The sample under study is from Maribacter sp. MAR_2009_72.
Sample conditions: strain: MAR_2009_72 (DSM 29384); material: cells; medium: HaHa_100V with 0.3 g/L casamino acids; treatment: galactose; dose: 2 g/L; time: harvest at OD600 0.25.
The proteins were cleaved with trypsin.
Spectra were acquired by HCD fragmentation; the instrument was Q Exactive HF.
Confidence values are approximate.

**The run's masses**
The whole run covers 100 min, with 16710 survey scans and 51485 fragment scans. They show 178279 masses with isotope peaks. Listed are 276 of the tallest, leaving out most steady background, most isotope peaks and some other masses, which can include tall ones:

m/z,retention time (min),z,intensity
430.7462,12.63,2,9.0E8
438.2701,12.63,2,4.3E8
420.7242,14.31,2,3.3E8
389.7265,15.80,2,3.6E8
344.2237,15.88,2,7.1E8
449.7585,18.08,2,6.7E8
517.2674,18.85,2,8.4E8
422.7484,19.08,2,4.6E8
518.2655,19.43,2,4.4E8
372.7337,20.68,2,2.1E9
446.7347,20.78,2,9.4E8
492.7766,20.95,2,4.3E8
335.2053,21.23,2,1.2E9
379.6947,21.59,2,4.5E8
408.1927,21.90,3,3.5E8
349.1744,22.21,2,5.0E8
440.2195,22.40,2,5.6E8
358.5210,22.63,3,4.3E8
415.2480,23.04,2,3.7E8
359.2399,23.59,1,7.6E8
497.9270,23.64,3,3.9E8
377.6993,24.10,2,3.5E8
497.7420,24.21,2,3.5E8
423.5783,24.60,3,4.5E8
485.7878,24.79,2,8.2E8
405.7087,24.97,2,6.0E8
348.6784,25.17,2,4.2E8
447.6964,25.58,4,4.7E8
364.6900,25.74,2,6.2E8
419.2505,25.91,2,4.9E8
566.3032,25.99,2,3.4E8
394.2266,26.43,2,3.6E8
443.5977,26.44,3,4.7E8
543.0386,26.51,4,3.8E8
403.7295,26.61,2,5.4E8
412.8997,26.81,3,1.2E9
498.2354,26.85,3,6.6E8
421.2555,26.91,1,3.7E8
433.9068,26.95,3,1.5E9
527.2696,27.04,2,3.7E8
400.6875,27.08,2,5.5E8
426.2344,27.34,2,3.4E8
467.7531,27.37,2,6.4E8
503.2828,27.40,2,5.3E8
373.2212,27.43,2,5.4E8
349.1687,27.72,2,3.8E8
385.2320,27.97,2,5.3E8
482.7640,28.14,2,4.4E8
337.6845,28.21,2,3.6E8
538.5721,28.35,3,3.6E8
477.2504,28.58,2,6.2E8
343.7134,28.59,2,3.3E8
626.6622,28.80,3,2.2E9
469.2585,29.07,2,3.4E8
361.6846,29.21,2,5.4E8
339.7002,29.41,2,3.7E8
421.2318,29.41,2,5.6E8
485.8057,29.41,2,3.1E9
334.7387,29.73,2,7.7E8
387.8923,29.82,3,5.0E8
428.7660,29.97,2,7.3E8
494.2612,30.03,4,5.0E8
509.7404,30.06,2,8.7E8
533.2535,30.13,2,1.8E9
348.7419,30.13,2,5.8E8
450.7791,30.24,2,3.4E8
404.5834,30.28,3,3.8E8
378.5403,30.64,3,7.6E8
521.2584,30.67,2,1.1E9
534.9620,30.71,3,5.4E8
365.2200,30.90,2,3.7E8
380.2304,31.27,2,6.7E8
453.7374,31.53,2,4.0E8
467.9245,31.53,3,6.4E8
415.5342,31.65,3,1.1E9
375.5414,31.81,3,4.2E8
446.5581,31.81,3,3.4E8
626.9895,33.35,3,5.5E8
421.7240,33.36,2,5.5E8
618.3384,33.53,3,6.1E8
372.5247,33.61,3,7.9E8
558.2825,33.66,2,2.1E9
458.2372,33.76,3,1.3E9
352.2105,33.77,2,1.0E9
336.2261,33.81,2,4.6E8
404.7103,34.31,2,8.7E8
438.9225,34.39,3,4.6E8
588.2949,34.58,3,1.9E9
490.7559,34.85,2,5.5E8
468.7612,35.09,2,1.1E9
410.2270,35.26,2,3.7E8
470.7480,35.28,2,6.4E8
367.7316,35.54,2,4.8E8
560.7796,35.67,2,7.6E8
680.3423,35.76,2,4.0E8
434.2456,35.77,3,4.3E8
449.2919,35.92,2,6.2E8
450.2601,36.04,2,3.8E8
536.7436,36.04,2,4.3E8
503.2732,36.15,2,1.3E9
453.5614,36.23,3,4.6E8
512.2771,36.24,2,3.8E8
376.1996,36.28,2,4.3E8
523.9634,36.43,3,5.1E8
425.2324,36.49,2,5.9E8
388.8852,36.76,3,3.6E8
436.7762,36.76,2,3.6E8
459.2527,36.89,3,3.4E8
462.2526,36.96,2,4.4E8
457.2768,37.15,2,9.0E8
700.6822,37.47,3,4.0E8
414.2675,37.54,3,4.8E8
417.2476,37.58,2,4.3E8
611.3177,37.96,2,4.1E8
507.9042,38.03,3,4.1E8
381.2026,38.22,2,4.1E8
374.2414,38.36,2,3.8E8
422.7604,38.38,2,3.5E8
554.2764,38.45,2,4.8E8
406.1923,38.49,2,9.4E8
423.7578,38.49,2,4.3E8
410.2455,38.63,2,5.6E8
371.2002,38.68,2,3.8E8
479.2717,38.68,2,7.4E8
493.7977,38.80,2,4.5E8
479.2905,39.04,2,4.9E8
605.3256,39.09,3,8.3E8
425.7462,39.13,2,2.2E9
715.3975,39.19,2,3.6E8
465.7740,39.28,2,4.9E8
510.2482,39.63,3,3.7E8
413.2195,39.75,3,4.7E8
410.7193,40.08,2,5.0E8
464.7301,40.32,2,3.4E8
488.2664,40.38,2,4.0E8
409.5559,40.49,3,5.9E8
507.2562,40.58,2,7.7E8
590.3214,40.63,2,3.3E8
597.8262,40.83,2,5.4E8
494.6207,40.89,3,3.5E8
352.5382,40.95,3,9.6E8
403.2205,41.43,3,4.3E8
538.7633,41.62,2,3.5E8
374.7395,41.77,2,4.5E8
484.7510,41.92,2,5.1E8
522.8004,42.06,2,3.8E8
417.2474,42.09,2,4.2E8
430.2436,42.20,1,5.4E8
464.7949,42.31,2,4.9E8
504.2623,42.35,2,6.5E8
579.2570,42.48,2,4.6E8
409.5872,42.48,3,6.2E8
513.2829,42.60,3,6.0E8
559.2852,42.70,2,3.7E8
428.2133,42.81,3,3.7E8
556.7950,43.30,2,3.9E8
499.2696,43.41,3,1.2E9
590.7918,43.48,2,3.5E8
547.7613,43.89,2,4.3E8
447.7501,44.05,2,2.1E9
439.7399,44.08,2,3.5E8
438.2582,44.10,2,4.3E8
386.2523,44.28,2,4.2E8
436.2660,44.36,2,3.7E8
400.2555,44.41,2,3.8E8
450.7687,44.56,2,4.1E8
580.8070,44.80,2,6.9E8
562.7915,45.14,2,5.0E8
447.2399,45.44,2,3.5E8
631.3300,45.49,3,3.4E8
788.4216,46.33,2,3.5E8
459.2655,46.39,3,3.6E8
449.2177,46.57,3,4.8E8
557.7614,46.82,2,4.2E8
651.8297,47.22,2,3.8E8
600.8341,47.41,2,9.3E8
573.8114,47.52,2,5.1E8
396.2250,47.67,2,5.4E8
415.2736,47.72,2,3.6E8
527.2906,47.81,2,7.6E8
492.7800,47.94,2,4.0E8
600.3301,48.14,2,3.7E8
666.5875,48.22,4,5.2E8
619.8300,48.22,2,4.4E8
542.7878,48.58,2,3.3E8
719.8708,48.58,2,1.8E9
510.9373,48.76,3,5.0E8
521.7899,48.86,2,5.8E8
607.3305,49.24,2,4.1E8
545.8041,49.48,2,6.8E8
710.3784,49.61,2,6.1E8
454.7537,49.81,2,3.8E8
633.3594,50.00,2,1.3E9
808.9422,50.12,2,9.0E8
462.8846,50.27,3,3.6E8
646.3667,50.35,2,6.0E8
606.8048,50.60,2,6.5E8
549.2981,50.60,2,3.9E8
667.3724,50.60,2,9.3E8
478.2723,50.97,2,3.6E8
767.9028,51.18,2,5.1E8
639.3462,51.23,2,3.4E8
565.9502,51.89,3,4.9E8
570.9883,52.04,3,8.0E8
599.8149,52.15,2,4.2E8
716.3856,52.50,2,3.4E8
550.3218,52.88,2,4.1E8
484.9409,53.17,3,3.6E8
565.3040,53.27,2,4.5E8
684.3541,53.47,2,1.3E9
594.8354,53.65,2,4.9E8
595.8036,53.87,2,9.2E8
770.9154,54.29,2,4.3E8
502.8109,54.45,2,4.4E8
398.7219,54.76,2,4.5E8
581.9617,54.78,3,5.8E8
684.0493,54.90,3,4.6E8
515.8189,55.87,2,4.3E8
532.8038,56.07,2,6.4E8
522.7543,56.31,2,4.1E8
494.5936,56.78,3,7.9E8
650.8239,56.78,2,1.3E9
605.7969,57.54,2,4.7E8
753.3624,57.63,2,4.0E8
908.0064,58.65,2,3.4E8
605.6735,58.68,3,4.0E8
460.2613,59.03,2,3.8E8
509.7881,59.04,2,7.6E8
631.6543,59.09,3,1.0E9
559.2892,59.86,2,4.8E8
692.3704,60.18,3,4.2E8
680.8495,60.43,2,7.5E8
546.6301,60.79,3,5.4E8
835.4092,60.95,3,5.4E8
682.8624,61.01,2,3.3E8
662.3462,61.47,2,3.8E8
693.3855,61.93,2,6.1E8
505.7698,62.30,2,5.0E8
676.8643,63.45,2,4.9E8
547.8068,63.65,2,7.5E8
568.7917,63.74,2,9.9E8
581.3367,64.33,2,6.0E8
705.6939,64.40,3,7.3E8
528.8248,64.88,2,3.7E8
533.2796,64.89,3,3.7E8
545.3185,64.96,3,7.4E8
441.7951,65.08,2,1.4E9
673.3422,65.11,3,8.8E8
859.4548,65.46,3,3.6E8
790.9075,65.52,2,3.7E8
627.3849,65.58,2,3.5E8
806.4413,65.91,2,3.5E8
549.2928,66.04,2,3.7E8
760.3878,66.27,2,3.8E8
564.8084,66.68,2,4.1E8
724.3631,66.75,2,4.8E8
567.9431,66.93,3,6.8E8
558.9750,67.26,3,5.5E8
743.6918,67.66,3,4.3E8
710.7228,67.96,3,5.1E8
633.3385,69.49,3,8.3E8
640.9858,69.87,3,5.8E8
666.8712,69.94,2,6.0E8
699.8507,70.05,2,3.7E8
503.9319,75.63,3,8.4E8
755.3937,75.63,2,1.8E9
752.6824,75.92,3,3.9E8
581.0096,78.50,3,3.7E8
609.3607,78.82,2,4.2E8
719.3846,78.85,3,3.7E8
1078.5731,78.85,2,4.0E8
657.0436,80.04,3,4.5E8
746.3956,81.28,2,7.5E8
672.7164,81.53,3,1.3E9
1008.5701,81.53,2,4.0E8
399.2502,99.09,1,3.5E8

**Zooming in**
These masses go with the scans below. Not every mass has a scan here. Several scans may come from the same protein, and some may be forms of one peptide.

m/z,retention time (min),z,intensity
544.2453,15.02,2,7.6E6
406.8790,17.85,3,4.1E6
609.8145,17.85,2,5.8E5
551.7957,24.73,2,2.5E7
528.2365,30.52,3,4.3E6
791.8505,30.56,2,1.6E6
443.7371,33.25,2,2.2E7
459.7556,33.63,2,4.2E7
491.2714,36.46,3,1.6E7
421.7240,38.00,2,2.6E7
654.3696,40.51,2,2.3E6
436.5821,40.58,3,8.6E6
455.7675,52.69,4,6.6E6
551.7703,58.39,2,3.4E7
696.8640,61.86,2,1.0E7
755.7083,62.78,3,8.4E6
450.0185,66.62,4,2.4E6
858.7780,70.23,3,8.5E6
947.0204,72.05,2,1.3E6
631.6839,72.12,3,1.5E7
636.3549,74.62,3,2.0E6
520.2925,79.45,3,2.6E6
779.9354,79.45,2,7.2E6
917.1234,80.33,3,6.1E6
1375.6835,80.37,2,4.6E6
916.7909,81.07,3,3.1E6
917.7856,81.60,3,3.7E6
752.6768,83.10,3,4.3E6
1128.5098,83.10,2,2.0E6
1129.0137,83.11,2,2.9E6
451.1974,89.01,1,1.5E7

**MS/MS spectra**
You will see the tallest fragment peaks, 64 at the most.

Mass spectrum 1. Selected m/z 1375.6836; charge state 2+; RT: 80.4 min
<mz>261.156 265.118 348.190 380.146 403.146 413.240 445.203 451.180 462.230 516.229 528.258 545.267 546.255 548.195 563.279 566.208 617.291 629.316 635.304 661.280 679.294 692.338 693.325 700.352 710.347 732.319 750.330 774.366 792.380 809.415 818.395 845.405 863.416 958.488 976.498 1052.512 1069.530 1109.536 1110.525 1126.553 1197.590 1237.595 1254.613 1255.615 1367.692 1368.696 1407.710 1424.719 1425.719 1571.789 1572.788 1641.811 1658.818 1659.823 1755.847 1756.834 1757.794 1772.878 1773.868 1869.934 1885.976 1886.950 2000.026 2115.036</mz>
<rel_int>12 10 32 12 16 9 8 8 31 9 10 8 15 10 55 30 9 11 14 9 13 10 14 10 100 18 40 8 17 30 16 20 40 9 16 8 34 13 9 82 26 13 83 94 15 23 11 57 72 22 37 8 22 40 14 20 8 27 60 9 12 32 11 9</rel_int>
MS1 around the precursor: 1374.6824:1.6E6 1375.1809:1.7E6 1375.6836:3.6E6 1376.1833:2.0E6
Peptide candidates:
1. AIYTDADLLNSFGLGAGPYVFTNSNK picked at isotope +2 (50%)
2. AIYTDADLLN[+0.9840]SFGLGAGPYVFTNSNK picked at isotope +1 (45%)
Labelled peaks (best match): y6+ (710.347) | y12+ 13C (1255.615) | y12+ (1254.613) | y10+ (1126.553) | y14+ 13C (1425.719) | y14+ (1424.719) | y5+ (563.279) | b8+ (863.416) | b7+ (750.330) | y16+ 13C (1659.823) | y15+ 13C (1572.788) | y9+ (1069.530) | b3+ (348.190) | y4+ (462.230) | y7+ (809.415) | y11+ (1197.590) | y13+ 13C (1368.696) | y16+ (1658.818) | y15+ (1571.789) | b8-H2O+ (845.405) | b7-H2O+ (732.319) | b9+ (976.498) | int(TDAD) (403.146) | y13+ (1367.692) | b5-H2O+ (546.255) | y6-NH3+ (693.325) | y17-NH3+ (1755.847) | b6+ (635.304) | y12-NH3+ (1237.595) | y10-NH3+ (1109.536) | y2+ (261.156) | int(YTD) (380.146) | int(YT) (265.118) | y6-H2O+ (692.338) | b6-H2O+ (617.291) | int(ADLL) (413.240) | b9-H2O+ (958.488) | y4-NH3+ (445.203) | y5-H2O+ (545.267) | int(YTDA) (451.180) | y9-NH3+ (1052.512)

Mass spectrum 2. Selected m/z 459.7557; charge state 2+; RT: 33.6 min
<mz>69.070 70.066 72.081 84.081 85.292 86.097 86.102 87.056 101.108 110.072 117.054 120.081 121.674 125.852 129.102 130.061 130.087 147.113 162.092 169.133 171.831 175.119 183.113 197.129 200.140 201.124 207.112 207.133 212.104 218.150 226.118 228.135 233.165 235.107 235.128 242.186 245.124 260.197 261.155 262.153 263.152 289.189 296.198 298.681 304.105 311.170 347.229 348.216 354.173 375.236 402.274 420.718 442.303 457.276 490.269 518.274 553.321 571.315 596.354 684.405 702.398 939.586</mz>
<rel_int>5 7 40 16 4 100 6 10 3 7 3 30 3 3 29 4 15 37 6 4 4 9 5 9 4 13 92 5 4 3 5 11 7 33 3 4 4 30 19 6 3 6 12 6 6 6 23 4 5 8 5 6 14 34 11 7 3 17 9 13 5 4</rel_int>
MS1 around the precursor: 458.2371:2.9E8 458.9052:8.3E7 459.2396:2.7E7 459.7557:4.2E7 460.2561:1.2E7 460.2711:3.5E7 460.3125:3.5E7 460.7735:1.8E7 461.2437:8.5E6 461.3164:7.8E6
Peptide candidates:
1. SFINPVNK (80%)
2. other (20%)
Labelled peaks: imm L/I (86.097) | a2+ (207.112) | imm V (72.081) | y1+ (147.113) | y4+ (457.276) | b2+ (235.107) | imm F (120.081) | y1-H2O+ (129.102) | y2+ (261.155) | y5+ (571.315) | imm K-NH3 (84.081) | y1-NH3+ (130.087) | y6+ (684.405) | int(IN) (228.135) | imm N (87.056) | int(PV) (197.129) | imm P (70.066) | int(NPV) (311.170) | int(IN-CO) (200.140) | int(NP) (212.104) | int(PV-CO) (169.133) | imm K (101.108)

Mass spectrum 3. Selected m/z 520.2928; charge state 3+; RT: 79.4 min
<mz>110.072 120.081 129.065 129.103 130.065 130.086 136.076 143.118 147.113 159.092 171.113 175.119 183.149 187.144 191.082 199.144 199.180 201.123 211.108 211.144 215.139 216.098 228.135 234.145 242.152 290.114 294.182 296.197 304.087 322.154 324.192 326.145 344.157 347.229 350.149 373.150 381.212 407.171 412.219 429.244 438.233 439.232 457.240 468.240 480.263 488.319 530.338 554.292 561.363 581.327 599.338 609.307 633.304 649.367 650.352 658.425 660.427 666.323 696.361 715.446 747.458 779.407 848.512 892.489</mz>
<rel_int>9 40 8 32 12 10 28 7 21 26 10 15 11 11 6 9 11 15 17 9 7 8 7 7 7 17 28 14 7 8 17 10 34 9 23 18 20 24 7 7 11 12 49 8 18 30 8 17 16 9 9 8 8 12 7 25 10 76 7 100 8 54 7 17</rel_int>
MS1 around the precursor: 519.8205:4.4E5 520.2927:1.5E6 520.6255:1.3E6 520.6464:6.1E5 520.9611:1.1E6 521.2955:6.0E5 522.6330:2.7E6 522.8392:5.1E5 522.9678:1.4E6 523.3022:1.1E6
Peptide candidates:
1. NTQIPLILGEWFK (99%)
Labelled peaks: y5+ (666.323) | y6+ (779.407) | b4+ (457.240) | imm F (120.081) | b3+ (344.157) | y1-H2O+ (129.103) | y2+ (294.182) | imm W (159.092) | y1+ (147.113) | y3+ (480.263) | int(GEW) (373.150) | y7+ (892.489) | b5+ (554.292) | b6-H2O+ (649.367) | b4-H2O+ (439.232) | int(IP-CO) (183.149) | y7-NH3++ (438.233) | y1-NH3+ (130.086) | int(LG) (171.113) | b3-H2O+ (326.145) | int(IP) (211.144) | y4+ (609.307) | b2+ (216.098) | a4+ (429.244) | int(LG-CO) (143.118) | b6-NH3+ (650.352) | int(QI) (242.152)

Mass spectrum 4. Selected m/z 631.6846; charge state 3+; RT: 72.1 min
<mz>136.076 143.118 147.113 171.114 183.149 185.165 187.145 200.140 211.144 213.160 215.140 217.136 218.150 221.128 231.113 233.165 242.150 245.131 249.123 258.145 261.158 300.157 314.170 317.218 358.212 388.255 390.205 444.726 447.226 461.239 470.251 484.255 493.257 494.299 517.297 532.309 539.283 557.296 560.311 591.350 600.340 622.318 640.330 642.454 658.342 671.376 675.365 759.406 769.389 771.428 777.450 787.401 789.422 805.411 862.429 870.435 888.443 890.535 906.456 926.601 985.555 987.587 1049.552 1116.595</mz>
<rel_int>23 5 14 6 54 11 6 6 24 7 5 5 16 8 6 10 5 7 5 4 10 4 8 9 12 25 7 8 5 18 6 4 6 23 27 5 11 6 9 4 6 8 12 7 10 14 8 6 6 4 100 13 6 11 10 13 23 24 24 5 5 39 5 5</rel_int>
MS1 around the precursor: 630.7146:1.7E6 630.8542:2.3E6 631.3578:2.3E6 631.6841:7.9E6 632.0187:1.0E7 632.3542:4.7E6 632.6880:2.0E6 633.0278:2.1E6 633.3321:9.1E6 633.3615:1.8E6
Peptide candidates:
1. EGEKLTFTPIFLEAVAK (99%)
Labelled peaks: y7+ (777.450) | int(PI-CO) (183.149) | y9+ (987.587) | y5+ (517.297) | y4+ (388.255) | int(PI) (211.144) | y8+ (890.535) | b8+ (906.456) | y9++ (494.299) | b8-H2O+ (888.443) | int(FLEA) (461.239) | y2+ (218.150) | y1+ (147.113) | int(PIFLEA) (671.376) | b7-H2O+ (787.401) | b6-H2O+ (640.330) | int(PIF) (358.212) | b7+ (805.411) | b5-H2O+ (539.283) | b6+ (658.342) | int(IF) (261.158) | int(IF-CO) (233.165) | y3+ (317.218) | int(LEA) (314.170) | int(TF-CO) (221.128) | b8-H2O++ (444.726) | int(FLE) (390.205) | int(PIFLE) (600.340) | b9-H2O++ (493.257) | int(LT-CO) (187.145) | int(TF-H2O) (231.113) | y2-H2O+ (200.140) | b5+ (557.296) | int(AV) (171.114) | int(LT) (215.140) | int(TF) (249.123) | int(AVA) (242.150) | b10+ (1116.595) | int(TFTP) (447.226) | int(AV-CO) (143.118) | int(EAV) (300.157) | int(EK) (258.145)

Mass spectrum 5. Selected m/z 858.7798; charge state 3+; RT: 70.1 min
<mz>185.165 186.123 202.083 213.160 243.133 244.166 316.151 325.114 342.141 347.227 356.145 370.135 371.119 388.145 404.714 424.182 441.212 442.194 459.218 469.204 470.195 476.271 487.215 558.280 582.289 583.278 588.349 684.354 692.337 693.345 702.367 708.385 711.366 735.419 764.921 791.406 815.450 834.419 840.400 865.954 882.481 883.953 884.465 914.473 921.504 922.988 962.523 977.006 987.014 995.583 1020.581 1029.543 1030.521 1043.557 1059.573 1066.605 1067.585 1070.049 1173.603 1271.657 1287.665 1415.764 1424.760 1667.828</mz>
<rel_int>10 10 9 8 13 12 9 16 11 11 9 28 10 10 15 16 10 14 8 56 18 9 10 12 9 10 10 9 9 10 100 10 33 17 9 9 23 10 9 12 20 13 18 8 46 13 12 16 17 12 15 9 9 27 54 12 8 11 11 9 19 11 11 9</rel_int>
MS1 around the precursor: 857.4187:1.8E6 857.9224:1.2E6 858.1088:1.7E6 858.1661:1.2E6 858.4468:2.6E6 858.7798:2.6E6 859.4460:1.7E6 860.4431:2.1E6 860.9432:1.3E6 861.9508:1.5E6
Peptide candidates:
1. ESGNVLEISDIKNNPFLPEESLK picked at isotope +2 (99%)
Labelled peaks: y6+ (702.367) | b5-H2O+ (469.204) | y9+ (1059.573) | b4-H2O+ (370.135) | y18++ (1043.557) | y7+ (815.450) | y11+ (1287.665) | b5-NH3+ (470.195) | y17++ (987.014) | int(LE) (243.133) | y8+ (962.523) | y15++ (865.954) | y10+ (1173.603) | y3+ (347.227) | y12+ (1415.764) | b5+ (487.215) | int(VL-CO) (185.165) | b4+ (388.145) | b6-NH3+ (583.278) | b4-NH3+ (371.119) | y12++ (708.385) | b6-H2O+ (582.289) | int(ISD) (316.151) | int(PEE) (356.145) | y6-H2O+ (684.354) | y13++ (764.921) | y4+ (476.271) | int(VL) (213.160) | a5+ (459.218)

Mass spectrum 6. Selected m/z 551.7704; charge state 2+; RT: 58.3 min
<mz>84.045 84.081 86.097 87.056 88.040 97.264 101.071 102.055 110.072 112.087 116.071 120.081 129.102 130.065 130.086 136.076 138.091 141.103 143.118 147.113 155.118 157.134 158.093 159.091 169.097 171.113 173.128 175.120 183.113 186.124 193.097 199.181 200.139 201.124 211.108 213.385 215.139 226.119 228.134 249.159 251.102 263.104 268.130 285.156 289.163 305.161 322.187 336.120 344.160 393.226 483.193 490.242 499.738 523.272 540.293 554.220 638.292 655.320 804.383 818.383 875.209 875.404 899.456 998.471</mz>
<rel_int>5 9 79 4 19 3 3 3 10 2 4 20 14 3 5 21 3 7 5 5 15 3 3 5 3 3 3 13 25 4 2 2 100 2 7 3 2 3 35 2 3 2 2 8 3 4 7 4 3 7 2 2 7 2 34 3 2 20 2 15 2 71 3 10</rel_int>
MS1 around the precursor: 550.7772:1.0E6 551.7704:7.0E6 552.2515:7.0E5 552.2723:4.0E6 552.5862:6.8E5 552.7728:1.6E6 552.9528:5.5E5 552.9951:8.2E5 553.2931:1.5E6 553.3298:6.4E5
Peptide candidates:
1. NLGYDFAFR (99%)
Labelled peaks: a2+ (200.139) | imm L/I (86.097) | y7+ (875.404) | b2+ (228.134) | y4+ (540.293) | imm Y (136.076) | imm F (120.081) | y5+ (655.320) | imm D (88.040) | y6+ (818.383) | y1+ (175.120) | b3+ (285.156) | y3+ (393.226) | b2-NH3+ (211.108) | y2+ (322.187) | int(LG-CO) (143.118) | a1+ (87.056) | y2-NH3+ (305.161) | int(GYD) (336.120) | int(LG) (171.113) | y1-NH3+ (158.093) | y4-NH3+ (523.272) | b3-NH3+ (268.130) | int(DF) (263.104) | imm R-NH3 (112.087) | y5-NH3+ (638.292)

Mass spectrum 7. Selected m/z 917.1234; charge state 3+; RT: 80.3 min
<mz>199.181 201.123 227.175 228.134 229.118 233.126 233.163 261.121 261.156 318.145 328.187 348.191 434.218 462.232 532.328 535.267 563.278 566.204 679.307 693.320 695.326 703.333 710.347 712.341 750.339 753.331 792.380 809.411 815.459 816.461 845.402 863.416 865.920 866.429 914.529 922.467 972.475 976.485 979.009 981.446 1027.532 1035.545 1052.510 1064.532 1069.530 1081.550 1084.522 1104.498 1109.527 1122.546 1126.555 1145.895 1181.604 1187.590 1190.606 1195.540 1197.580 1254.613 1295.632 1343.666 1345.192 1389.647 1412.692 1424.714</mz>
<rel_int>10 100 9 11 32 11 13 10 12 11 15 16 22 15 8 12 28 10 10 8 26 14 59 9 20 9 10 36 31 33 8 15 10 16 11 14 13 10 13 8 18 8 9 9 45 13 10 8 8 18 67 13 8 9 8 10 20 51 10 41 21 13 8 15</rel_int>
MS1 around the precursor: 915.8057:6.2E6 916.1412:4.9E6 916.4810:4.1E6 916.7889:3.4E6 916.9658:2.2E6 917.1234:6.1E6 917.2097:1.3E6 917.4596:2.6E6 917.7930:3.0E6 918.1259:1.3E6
Peptide candidates:
1. AIYTDADLLNSFGLGAGPYVFTNSNK picked at isotope +1 (95%)
Labelled peaks: int(DL-CO) (201.123) | y10+ (1126.555) | y6+ (710.347) | y12+ (1254.613) | y9+ (1069.530) | y7+ (809.411) | int(DL) (229.118) | y5+ (563.278) | y11+ (1197.580) | b7+ (750.339) | b3+ (348.191) | y4+ (462.232) | b8+ (863.416) | y14+ (1424.714) | y8+ (972.475) | y9++ (535.267) | y2+ (261.156) | int(LN) (228.134) | int(PY-CO) (233.126) | int(GPY) (318.145) | int(PY) (261.121) | int(LL-CO) (199.181) | b9+ (976.485) | y7-NH3+ (792.380) | y21-NH3++ (1084.522) | int(LL) (227.175) | y9-NH3+ (1052.510) | b8-H2O+ (845.402) | y6-NH3+ (693.320) | y10-NH3+ (1109.527)

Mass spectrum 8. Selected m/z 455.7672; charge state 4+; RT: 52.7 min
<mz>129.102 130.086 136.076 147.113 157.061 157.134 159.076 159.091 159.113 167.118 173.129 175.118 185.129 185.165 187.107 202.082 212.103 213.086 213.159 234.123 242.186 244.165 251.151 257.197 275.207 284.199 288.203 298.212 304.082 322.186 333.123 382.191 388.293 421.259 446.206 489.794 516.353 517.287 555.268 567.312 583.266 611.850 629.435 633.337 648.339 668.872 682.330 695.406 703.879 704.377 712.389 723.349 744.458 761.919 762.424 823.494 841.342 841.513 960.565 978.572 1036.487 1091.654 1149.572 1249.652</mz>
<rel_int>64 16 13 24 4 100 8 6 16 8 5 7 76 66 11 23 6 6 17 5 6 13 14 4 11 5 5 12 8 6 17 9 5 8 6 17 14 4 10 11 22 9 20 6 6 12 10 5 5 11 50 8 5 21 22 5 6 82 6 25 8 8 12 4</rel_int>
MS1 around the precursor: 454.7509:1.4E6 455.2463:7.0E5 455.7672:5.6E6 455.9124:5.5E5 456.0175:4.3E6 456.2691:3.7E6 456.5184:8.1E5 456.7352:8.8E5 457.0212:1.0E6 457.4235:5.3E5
Peptide candidates:
1. IALVSNMLHPDIGALKK (99%)
Labelled peaks: a2+ (157.134) | y8+ (841.513) | b2+ (185.129) | int(LV-CO) (185.165) | y1-H2O+ (129.102) | y13++ (712.389) | y9+ (978.572) | y1+ (147.113) | int(SN) (202.082) | y14++ 13C (762.424) | y14++ (761.919) | y6+ (629.435) | y9++ (489.794) | int(LV) (213.159) | int(SNM) (333.123) | int(VS-CO) (159.113) | y1-NH3+ (130.086) | y5+ (516.353) | int(LH) (251.151) | b3+ (298.212) | y12++ (668.872) | y2+ (275.207) | int(PDIGAL) (567.312) | int(VS) (187.107) | int(MLH) (382.191) | y11++ (611.850) | y10+ (1091.654) | y8++ (421.259) | b2-H2O+ (167.118) | int(PD) (213.086) | int(LK) (242.186) | y9-H2O+ (960.565) | int(SNML) (446.206) | y13-NH3++ (703.879) | y8-H2O+ (823.494) | y3+ (388.293) | y7+ (744.458) | int(ALV) (284.199) | y2-H2O+ (257.197)

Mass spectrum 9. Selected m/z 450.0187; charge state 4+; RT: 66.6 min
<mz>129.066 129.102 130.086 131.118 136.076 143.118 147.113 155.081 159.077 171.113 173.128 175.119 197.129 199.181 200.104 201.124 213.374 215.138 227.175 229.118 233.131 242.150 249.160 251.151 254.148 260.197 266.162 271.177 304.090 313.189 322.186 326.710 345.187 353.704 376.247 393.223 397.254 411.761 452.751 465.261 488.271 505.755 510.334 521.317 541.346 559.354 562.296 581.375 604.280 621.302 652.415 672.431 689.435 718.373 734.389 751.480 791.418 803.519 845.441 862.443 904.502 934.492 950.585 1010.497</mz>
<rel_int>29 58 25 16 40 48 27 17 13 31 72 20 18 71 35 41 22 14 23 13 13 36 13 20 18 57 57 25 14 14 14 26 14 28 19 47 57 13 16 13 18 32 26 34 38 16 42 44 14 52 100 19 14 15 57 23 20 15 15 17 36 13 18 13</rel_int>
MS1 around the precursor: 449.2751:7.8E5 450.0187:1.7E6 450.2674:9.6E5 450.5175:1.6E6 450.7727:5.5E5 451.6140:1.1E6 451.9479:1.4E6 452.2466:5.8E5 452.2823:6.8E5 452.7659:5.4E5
Peptide candidates: no peptide assigned

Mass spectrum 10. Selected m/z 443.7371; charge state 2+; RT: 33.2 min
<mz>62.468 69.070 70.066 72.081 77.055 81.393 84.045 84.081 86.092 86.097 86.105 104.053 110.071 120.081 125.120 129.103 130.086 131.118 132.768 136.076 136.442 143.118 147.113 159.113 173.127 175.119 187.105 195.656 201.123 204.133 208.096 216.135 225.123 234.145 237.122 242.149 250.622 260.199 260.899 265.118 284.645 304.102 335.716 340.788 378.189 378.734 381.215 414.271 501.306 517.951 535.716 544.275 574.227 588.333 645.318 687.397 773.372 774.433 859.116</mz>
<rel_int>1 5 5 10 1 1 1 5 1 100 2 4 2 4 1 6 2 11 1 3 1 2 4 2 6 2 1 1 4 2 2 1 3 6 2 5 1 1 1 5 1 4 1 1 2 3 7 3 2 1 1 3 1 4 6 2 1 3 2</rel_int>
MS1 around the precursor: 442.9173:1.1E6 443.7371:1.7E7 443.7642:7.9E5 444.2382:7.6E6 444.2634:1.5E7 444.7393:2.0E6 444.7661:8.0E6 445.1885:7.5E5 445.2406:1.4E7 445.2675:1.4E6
Peptide candidates:
1. IQTYFSK (99%)
Labelled peaks: imm L/I (86.097) | y3+ (381.215) | y5+ (645.318) | y2+ (234.145) | y1-H2O+ (129.103) | int(TY) (265.118) | imm K-NH3 (84.081) | b2+ (242.149) | imm F (120.081) | y1+ (147.113) | imm Y (136.076) | b2-NH3+ (225.123) | y4+ (544.275) | y1-NH3+ (130.086) | int(TY-CO) (237.122) | y6-H2O++ (378.189) | imm Q-NH3 (84.045) | y6+ (773.372) | y2-H2O+ (216.135)

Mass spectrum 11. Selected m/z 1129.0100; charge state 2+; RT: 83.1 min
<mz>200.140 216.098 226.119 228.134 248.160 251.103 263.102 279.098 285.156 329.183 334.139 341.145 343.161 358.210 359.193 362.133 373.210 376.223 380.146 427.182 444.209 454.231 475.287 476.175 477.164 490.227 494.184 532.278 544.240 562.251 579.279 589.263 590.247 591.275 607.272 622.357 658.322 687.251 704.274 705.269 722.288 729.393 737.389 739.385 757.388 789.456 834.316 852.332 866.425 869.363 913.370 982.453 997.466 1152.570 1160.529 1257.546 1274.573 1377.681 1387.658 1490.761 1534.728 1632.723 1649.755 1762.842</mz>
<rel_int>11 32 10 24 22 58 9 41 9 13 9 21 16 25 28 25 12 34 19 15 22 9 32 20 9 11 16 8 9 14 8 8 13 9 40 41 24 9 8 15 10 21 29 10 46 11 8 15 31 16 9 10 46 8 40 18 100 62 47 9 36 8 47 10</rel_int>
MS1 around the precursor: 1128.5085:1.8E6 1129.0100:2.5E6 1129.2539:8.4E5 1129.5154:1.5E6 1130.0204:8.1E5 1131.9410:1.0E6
Peptide candidates:
1. DYTNLDFINYMEDFVQTK picked at isotope +1 (99%)
Labelled peaks: y10+ (1274.573) | a2+ (251.103) | y11+ (1387.658) | y13+ (1649.755) | y8+ (997.466) | b2+ (279.098) | y5+ (622.357) | y9+ (1160.529) | b5+ (607.272) | y12+ (1534.728) | y3+ (376.223) | y4+ (475.287) | int(TN) (216.098) | y7+ (866.425) | y6+ (737.389) | y3-NH3+ (359.193) | y3-H2O+ (358.210) | b3-H2O+ (362.133) | int(NL) (228.134) | y2+ (248.160) | int(TNLD) (444.209) | b4-H2O+ (476.175) | b3+ (380.146) | y10-NH3+ (1257.546) | b4+ (494.184) | b7+ (869.363) | int(NLD) (343.161) | b6-NH3+ (705.269) | b5-NH3+ (590.247) | int(TNL) (329.183) | int(NL-CO) (200.140) | int(NLDF) (490.227) | y14+ (1762.842) | b8+ (982.453) | b4-NH3+ (477.164) | int(DF) (263.102) | y13-NH3+ (1632.723) | b5-H2O+ (589.263) | a5+ (579.279)

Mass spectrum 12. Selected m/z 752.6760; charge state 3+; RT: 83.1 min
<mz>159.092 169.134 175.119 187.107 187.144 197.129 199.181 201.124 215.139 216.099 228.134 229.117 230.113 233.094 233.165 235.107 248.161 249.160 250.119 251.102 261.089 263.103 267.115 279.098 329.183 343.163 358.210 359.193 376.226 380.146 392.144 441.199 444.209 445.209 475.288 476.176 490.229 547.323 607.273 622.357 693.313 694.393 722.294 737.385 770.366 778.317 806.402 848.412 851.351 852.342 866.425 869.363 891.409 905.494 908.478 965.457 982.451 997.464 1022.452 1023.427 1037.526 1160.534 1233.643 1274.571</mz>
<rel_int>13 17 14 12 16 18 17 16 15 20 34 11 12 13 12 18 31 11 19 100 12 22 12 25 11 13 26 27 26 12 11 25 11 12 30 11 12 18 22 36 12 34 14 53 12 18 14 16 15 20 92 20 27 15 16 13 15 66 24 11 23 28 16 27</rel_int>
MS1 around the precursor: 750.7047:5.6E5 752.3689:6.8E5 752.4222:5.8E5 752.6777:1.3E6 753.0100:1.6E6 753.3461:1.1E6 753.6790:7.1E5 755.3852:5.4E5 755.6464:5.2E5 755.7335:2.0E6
Peptide candidates:
1. DYTNLDFINYMEDFVQTK (99%)
Labelled peaks: a2+ (251.102) | y7+ (866.425) | y8+ (997.464) | y6+ (737.385) | y5+ (622.357) | int(NL) (228.134) | y2+ (248.161) | y4+ (475.288) | y9+ (1160.534) | y10+ (1274.571) | y3-NH3+ (359.193) | y3-H2O+ (358.210) | b2+ (279.098) | b5+ (607.273) | int(DF) (263.103) | b7+ (869.363) | int(TN) (216.099) | b7-NH3+ (852.342) | int(DF-CO) (235.107) | int(LD-CO) (201.124) | y7-H2O+ (848.412) | b8+ (982.451) | b7-H2O+ (851.351) | b6+ (722.294) | int(NLD) (343.163) | int(QT) (230.113) | y8-H2O++ (490.229) | b3+ (380.146) | b2-H2O+ (261.089) | int(TNLD) (444.209) | int(EDF) (392.144) | int(LD) (229.117) | int(TNL) (329.183) | b4-H2O+ (476.176)

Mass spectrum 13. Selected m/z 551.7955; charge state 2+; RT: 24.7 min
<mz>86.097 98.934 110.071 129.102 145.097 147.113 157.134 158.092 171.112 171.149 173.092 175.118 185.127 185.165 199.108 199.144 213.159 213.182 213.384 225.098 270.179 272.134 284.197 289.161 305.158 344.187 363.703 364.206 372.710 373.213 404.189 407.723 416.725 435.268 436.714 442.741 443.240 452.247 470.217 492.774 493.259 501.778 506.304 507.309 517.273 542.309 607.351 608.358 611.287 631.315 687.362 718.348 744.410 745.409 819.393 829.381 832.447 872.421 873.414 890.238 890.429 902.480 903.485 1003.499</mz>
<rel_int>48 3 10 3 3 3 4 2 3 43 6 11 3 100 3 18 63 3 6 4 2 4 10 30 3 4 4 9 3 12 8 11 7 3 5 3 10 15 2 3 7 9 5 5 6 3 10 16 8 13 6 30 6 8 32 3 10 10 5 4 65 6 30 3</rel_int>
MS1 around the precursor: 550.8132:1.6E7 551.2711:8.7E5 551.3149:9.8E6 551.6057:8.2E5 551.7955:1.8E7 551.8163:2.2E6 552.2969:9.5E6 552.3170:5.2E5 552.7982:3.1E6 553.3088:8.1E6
Peptide candidates:
1. VLATSNIDNR (99%)
Labelled peaks: a2+ (185.165) | y8+ (890.429) | b2+ (213.159) | imm L/I (86.097) | y7+ (819.393) | y2+ (289.161) | y6+ (718.348) | y5+ (631.315) | y1+ (175.118) | y8-H2O+ (872.421) | b3+ (284.197) | y3+ (404.189) | y9-H2O++ (493.259) | int(AT) (173.092) | y4+ (517.273) | y8-H2O++ (436.714) | y2-NH3+ (272.134) | int(LA-CO) (157.134) | int(LA) (185.127) | int(AT-CO) (145.097) | y1-NH3+ (158.092)
Probably co-isolated: VVASHTAIFR, 2+, precursor 550.81. Ions: b2+ (199.144) | b3+ (270.179) | y3+ (435.268) | y4+ (506.304) | y5+ (607.351) | y6+ (744.410) | y8+ (902.480)

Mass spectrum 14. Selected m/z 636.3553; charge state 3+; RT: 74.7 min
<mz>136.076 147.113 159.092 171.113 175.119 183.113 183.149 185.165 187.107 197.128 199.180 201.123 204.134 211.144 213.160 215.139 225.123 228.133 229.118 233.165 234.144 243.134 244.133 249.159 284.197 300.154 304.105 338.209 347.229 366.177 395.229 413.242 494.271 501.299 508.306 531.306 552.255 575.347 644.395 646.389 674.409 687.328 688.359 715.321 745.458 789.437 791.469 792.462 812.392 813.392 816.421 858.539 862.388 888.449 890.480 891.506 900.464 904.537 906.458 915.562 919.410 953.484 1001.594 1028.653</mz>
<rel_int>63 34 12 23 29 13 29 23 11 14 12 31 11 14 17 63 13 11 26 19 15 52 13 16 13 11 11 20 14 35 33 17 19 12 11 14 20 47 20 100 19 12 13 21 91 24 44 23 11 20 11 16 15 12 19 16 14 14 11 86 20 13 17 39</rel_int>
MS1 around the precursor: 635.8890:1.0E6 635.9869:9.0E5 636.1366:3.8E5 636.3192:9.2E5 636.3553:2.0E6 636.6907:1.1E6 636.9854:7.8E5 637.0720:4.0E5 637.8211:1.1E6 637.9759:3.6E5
Peptide candidates:
1. EGEKLTFTPIFLE[+14.0157]AVAK (35%)
2. other (65%)
Labelled peaks: y7+ (791.469) | y1+ (147.113) | y2-NH3+ (201.123) | y6+ (644.395) | y9+ (1001.594) | y5+ (531.306) | y8+ (904.537) | b8-H2O+ (888.449) | y9++ (501.299) | b8+ (906.458)

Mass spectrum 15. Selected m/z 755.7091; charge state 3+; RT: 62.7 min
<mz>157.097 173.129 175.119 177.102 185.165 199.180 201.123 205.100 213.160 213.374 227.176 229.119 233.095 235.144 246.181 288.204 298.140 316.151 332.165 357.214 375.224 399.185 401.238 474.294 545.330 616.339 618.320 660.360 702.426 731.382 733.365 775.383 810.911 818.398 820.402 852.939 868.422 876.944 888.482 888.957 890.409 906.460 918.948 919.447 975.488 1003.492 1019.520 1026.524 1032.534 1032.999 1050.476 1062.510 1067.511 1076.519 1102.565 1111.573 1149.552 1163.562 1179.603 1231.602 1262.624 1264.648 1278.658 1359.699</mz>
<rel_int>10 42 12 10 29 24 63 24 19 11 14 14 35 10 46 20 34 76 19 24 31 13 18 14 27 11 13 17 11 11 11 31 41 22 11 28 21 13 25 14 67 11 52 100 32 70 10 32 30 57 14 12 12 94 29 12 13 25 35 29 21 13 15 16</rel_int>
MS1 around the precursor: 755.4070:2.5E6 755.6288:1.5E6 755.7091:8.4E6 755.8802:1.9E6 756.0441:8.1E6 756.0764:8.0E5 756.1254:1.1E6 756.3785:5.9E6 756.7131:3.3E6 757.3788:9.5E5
Peptide candidates:
1. ISDLTDGGFKEVIDDDAVEVK (99%)
Labelled peaks: y17++ 13C (919.447) | y20++ (1076.519) | b3+ (316.151) | y9+ (1003.492) | y8+ (890.409) | b2+ (201.123) | y19++ (1032.999) | y17++ (918.948) | y2+ (246.181) | a2+ (173.129) | y15++ (810.911) | b3-H2O+ (298.140) | y18++ (975.488) | y3+ (375.224) | y7+ (775.383) | y10+ (1102.565) | y11+ (1231.602) | int(VI-CO) (185.165) | y5+ (545.330) | b11+ (1163.562) | y3-H2O+ (357.214) | b12+ (1262.624) | y16++ (868.422) | int(VI) (213.160) | y6+ (660.360) | y12+ (1359.699) | int(DL) (229.119) | y4+ (474.294) | y20-H2O++ (1067.511)

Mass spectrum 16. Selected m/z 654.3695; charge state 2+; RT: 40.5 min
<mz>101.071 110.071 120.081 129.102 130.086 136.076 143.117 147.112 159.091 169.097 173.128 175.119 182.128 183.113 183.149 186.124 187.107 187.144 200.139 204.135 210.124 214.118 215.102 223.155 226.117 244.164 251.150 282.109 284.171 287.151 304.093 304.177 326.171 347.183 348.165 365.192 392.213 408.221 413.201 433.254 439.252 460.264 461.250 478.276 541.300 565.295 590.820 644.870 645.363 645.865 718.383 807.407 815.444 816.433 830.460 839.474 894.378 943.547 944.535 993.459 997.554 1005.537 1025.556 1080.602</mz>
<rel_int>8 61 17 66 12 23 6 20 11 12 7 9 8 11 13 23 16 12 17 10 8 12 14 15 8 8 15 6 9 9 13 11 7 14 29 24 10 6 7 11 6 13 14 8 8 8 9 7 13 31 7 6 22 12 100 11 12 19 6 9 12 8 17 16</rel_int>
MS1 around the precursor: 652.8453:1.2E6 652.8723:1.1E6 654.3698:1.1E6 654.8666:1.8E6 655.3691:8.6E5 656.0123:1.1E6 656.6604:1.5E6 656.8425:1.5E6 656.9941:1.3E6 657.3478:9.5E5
Peptide candidates:
1. QVHIPEVLSTGK (99%)
Labelled peaks: y8+ (830.460) | y1-H2O+ (129.102) | imm H (110.071) | b3-NH3+ (348.165) | b3+ (365.192) | y2-H2O+ (186.124) | y1+ (147.112) | y9+ (943.547) | a2+ (200.139) | y10+ (1080.602) | y2-NH3+ (187.107) | int(HI-CO) (223.155) | int(HI) (251.150) | b4-NH3+ (461.250) | b3-H2O+ (347.183) | prec-H2O++ (645.363) | b4-H2O+ (460.264) | y1-NH3+ (130.086) | y2+ (204.135) | y4+ (392.213) | a1+ (101.071) | b2-H2O+ (210.124) | b4+ (478.276) | int(PEV) (326.171) | int(IPEV) (439.252)

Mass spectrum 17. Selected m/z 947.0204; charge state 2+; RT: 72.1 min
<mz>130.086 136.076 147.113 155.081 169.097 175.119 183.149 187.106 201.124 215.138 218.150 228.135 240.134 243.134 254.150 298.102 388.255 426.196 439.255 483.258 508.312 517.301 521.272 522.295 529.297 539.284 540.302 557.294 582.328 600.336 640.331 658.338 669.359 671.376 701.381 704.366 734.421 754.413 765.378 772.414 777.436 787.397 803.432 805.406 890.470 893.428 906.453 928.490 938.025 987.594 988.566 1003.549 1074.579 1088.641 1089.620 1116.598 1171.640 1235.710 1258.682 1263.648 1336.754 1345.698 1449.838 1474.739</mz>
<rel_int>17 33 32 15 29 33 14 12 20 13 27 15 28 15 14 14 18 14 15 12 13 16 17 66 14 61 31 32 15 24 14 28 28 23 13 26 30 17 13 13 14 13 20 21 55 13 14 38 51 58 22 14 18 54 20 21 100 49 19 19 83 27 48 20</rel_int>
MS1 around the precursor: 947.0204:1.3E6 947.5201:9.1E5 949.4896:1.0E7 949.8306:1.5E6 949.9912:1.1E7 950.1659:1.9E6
The same neutral mass as scan 4, in a different charge state and at about the same time. Shared peaks include scan 4's b8+, b10+, y1+, y2+, y4+, y5+, y7+ and y9+.
Peptide candidates:
1. EGEKLTFTPIFLEAVAK (99%)
Labelled peaks: y12+ (1336.754) | b5-H2O+ (539.284) | y9+ (987.594) | y10+ (1088.641) | prec-H2O++ (938.025) | y11+ (1235.710) | y13+ (1449.838) | y1+ (147.113) | b5+ (557.294) | b6+ (658.338) | y2+ (218.150) | int(PIFLE) (600.336) | int(PIFLEA) (671.376) | b7+ (805.406) | b10+ (1116.598) | y2-NH3+ (201.124) | b11+ (1263.648) | y4+ (388.255) | y1-NH3+ (130.086) | y5+ (517.301) | int(LE) (243.134) | b8+ (906.453) | y7+ (777.436) | a5+ (529.297) | b6-H2O+ (640.331) | b4-H2O+ (426.196) | b3-H2O+ (298.102) | b7-H2O+ (787.397) | int(LT) (215.138)

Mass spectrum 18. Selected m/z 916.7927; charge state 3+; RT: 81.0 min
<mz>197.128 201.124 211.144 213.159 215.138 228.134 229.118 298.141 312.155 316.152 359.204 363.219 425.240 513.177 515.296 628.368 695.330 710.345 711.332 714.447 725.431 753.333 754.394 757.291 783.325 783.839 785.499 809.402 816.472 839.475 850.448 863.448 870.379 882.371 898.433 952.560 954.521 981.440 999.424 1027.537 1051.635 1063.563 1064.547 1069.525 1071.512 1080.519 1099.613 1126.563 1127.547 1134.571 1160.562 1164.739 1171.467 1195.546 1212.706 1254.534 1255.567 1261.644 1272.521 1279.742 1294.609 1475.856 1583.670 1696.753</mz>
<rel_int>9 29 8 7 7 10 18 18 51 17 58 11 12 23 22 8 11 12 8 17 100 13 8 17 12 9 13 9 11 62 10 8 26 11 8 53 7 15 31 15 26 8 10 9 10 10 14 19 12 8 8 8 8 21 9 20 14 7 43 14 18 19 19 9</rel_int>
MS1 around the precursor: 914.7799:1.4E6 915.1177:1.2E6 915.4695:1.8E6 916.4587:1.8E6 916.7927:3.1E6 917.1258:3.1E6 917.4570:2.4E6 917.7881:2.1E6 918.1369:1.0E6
Peptide candidates:
1. HEDMPFLEDGTPVDIVLNPLGVPSR picked at isotope +1 (90%)
Protein: DNA-directed RNA polymerase subunit beta (rpoB, A0ABY0U2M5, Maribacter dokdonensis)
Labelled peaks: y7+ (725.431) | y8+ (839.475) | y3+ (359.204) | y9+ (952.560) | int(PVD) (312.155) | b11+ (1272.521) | b8+ (999.424) | int(DI-CO) (201.124) | y10+ (1051.635) | b7+ (870.379) | b4+ (513.177) | y5+ (515.296) | b14+ (1583.670) | y14+ (1475.856) | int(DI) (229.118) | b6+ (757.291) | y12+ (1279.742) | int(PVDI) (425.240) | y7++ (363.219) | int(LN) (228.134) | int(PV) (197.128) | b15+ (1696.753) | b10+ (1171.467) | int(PL) (211.144) | int(IV) (213.159)

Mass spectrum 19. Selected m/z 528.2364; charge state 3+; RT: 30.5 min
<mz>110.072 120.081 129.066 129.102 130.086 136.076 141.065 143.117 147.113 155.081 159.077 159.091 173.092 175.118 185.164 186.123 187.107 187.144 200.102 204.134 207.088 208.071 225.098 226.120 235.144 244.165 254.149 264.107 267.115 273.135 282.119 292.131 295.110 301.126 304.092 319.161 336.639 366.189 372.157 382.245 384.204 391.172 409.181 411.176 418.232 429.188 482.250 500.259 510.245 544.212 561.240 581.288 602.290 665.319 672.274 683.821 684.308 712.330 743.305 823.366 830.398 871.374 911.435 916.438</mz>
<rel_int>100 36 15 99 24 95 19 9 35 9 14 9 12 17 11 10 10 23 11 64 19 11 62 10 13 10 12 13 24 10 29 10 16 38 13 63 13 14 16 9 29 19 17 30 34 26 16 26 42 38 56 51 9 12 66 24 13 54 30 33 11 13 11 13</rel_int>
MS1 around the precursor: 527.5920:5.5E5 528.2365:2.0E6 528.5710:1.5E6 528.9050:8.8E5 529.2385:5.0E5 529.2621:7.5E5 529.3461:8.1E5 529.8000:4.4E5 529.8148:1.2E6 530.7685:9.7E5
Peptide candidates:
1. HYQDQAQMYVDGK (99%)
Labelled peaks: imm H (110.072) | y1-H2O+ (129.102) | imm Y (136.076) | b5+ (672.274) | y2+ (204.134) | y3+ (319.161) | y6+ (712.330) | y5+ (581.288) | b4+ (544.212) | b2+ (301.126) | y1+ (147.113) | y4+ (418.232) | y7-NH3+ (823.366) | b3-H2O+ (411.176) | b6+ (743.305) | b3+ (429.188) | y1-NH3+ (130.086) | int(MY-CO) (267.115) | int(MY) (295.110) | b6++ (372.157) | b5++ (336.639) | b7+ (871.374) | int(QA) (200.102) | y8+ (911.435) | y2-NH3+ (187.107) | int(YQ) (292.131) | a2+ (273.135) | y2-H2O+ (186.123)

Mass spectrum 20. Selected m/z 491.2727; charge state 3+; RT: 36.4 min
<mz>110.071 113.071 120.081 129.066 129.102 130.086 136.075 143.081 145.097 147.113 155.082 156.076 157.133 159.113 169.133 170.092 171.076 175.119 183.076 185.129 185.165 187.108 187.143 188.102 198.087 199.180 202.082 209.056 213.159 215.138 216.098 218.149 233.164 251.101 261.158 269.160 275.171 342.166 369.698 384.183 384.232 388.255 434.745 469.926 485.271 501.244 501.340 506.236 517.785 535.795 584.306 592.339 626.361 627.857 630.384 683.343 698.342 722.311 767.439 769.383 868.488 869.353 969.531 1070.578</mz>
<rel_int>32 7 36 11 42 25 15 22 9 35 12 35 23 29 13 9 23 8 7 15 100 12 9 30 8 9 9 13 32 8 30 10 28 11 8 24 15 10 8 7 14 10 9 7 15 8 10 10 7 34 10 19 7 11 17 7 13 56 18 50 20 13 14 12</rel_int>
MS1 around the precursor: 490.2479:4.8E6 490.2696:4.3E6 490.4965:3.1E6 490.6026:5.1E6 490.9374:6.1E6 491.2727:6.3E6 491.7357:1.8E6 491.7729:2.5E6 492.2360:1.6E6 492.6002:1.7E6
Peptide candidates:
1. NTALTTTHELLGAK picked at isotope +2 (99%)
Labelled peaks: y1-H2O+ (129.102) | y1+ (147.113) | y10++ (535.795) | imm H (110.071) | a2+ (188.102) | b2+ (216.098) | y1-NH3+ (130.086) | y8+ (868.488) | y11++ (592.339) | y7+ (767.439) | y6+ (630.384) | y9++ (485.271) | y3+ (275.171) | y9+ (969.531) | y10+ (1070.578) | y12++ (627.857) | b6-H2O+ (584.306) | y4+ (388.255) | y5+ (501.340) | y2+ (218.149) | y8++ (434.745) | b2-H2O+ (198.087)

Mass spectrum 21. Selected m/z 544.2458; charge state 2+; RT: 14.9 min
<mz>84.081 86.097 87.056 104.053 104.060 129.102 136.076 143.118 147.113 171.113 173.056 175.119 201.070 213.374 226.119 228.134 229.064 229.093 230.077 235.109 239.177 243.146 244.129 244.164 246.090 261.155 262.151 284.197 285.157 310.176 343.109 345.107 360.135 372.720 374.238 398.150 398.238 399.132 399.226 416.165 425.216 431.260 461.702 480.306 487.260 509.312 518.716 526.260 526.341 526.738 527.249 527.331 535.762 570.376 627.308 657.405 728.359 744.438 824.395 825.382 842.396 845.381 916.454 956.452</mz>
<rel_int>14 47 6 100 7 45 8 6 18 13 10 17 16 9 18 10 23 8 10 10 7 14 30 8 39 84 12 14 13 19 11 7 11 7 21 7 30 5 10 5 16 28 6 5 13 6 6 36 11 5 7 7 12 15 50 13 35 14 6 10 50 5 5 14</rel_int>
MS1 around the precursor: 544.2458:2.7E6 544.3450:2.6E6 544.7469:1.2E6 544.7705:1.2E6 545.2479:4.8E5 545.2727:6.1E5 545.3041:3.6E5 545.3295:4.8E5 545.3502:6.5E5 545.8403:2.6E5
Peptide candidates:
1. MNNTTTYSR (99%)
Labelled peaks: imm M (104.053) | y7+ (842.396) | y5+ (627.308) | b2+ (246.090) | y4+ (526.260) | y6+ (728.359) | b2-NH3+ (229.064) | y1+ (175.119) | y3+ (425.216) | y8+ (956.452) | y2+ (262.151) | b3+ (360.135) | b3-NH3+ (343.109) | y7-NH3+ (825.382) | imm Y (136.076) | y7-H2O+ (824.395) | imm N (87.056)

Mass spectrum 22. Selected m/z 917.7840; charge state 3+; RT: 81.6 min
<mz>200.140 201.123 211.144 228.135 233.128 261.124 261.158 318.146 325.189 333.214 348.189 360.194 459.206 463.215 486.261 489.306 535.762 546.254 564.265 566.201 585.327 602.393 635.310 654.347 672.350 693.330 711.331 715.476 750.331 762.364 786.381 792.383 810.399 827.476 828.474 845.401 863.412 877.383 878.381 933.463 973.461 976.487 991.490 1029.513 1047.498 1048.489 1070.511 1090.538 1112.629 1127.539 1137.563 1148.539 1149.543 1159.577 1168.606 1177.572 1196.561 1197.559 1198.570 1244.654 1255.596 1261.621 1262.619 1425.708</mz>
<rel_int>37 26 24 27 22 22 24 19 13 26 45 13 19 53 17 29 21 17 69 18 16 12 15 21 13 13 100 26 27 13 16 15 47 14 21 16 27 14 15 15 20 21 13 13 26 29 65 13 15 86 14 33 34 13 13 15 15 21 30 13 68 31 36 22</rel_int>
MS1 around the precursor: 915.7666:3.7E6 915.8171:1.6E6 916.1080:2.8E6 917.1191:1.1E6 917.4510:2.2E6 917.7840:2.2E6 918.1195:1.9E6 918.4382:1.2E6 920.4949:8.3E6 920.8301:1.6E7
Peptide candidates:
1. AIYTDADLLNSFGLGAGPYVFTN[+0.9840]SNK picked at isotope +2 (65%)
2. AIYTDADLLNSFGLGAGPYVFTNSN[+0.9840]K picked at isotope +2 (10%)
3. other (25%)
Labelled peaks (best match): y6+ (711.331) | y10+ (1127.539) | b5+ (564.265) | y12+ (1255.596) | y9+ (1070.511) | y4+ (463.215) | y7+ (810.399) | b3+ (348.189) | int(LN-CO) (200.140) | y11+ (1198.570) | b8+ (863.412) | b7+ (750.331) | int(LN) (228.135) | y2+ (261.158) | int(PY) (261.124) | y14+ (1425.708) | int(PY-CO) (233.128) | y9++ (535.762) | b9+ (976.487) | y8+ (973.461) | int(GPY) (318.146) | b5-H2O+ (546.254) | b8-H2O+ (845.401) | y7-H2O+ (792.383) | b11+ (1177.572) | b6+ (635.310) | int(PYV) (360.194) | b11-H2O+ (1159.577) | b10+ (1090.538) | y6-H2O+ (693.330) | y19-H2O++ (991.490)

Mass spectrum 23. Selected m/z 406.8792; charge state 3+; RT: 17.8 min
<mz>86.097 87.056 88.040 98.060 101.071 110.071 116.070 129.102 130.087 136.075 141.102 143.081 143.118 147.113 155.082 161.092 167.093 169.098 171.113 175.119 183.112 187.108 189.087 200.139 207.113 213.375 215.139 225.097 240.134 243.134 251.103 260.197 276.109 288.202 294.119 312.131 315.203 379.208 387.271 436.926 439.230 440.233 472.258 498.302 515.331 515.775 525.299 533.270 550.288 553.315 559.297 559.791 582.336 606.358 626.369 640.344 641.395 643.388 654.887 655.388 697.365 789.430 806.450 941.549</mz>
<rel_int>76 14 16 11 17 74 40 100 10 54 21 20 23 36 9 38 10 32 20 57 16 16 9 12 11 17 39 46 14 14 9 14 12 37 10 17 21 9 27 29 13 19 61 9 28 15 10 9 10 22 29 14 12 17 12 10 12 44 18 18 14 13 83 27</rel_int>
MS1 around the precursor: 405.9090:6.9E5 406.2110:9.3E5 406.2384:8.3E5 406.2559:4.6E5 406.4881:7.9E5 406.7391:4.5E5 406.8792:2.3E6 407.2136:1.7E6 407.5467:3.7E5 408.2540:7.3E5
Peptide candidates:
1. TSSHYQQVLR (99%)
Labelled peaks: y6+ (806.450) | imm L/I (86.097) | imm H (110.071) | y7++ (472.258) | y1+ (175.119) | imm Y (136.075) | int(SH) (225.097) | y5+ (643.388) | a2+ (161.092) | y2+ (288.202) | y4+ (515.331) | y3+ (387.271) | imm Q (101.071) | int(SSH) (312.131) | y8++ (515.775) | y6-NH3+ (789.430) | y9-H2O++ (550.288) | int(SSH-H2O) (294.119) | b2+ (189.087) | y4-NH3+ (498.302)

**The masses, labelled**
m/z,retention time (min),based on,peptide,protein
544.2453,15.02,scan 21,MNNTTTYSR,-
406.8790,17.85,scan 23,TSSHYQQVLR,-
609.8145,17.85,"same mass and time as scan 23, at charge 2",TSSHYQQVLR,-
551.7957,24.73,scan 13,VLATSNIDNR,-
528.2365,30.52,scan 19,HYQDQAQMYVDGK,-
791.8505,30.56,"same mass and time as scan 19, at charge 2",HYQDQAQMYVDGK,-
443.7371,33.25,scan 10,IQTYFSK,-
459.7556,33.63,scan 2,SFINPVNK (uncertain),-
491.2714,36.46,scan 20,NTALTTTHELLGAK picked at isotope +2,-
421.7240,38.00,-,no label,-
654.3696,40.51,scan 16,QVHIPEVLSTGK,-
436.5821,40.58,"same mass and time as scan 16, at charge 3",QVHIPEVLSTGK,-
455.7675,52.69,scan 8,IALVSNMLHPDIGALKK,-
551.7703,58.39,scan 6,NLGYDFAFR,-
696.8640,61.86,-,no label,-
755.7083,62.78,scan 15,ISDLTDGGFKEVIDDDAVEVK,-
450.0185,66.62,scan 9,no label,-
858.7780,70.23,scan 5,ESGNVLEISDIKNNPFLPEESLK picked at isotope +2,-
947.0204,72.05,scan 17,EGEKLTFTPIFLEAVAK,-
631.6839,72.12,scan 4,EGEKLTFTPIFLEAVAK,-
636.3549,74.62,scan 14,EGEKLTFTPIFLE[+14.0157]AVAK (only a guess),-
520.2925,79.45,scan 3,NTQIPLILGEWFK,-
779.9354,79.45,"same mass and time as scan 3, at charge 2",NTQIPLILGEWFK,-
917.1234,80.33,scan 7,AIYTDADLLNSFGLGAGPYVFTNSNK picked at isotope +1,-
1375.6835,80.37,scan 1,AIYTDADLLNSFGLGAGPYVFTNSNK picked at isotope +2 (uncertain),-
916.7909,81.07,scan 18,HEDMPFLEDGTPVDIVLNPLGVPSR picked at isotope +1,rpoB
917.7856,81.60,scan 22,AIYTDADLLNSFGLGAGPYVFTN[+0.9840]SNK picked at isotope +2 (uncertain),-
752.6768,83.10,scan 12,DYTNLDFINYMEDFVQTK,-
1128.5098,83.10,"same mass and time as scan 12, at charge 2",DYTNLDFINYMEDFVQTK,-
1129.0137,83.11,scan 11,DYTNLDFINYMEDFVQTK picked at isotope +1,-
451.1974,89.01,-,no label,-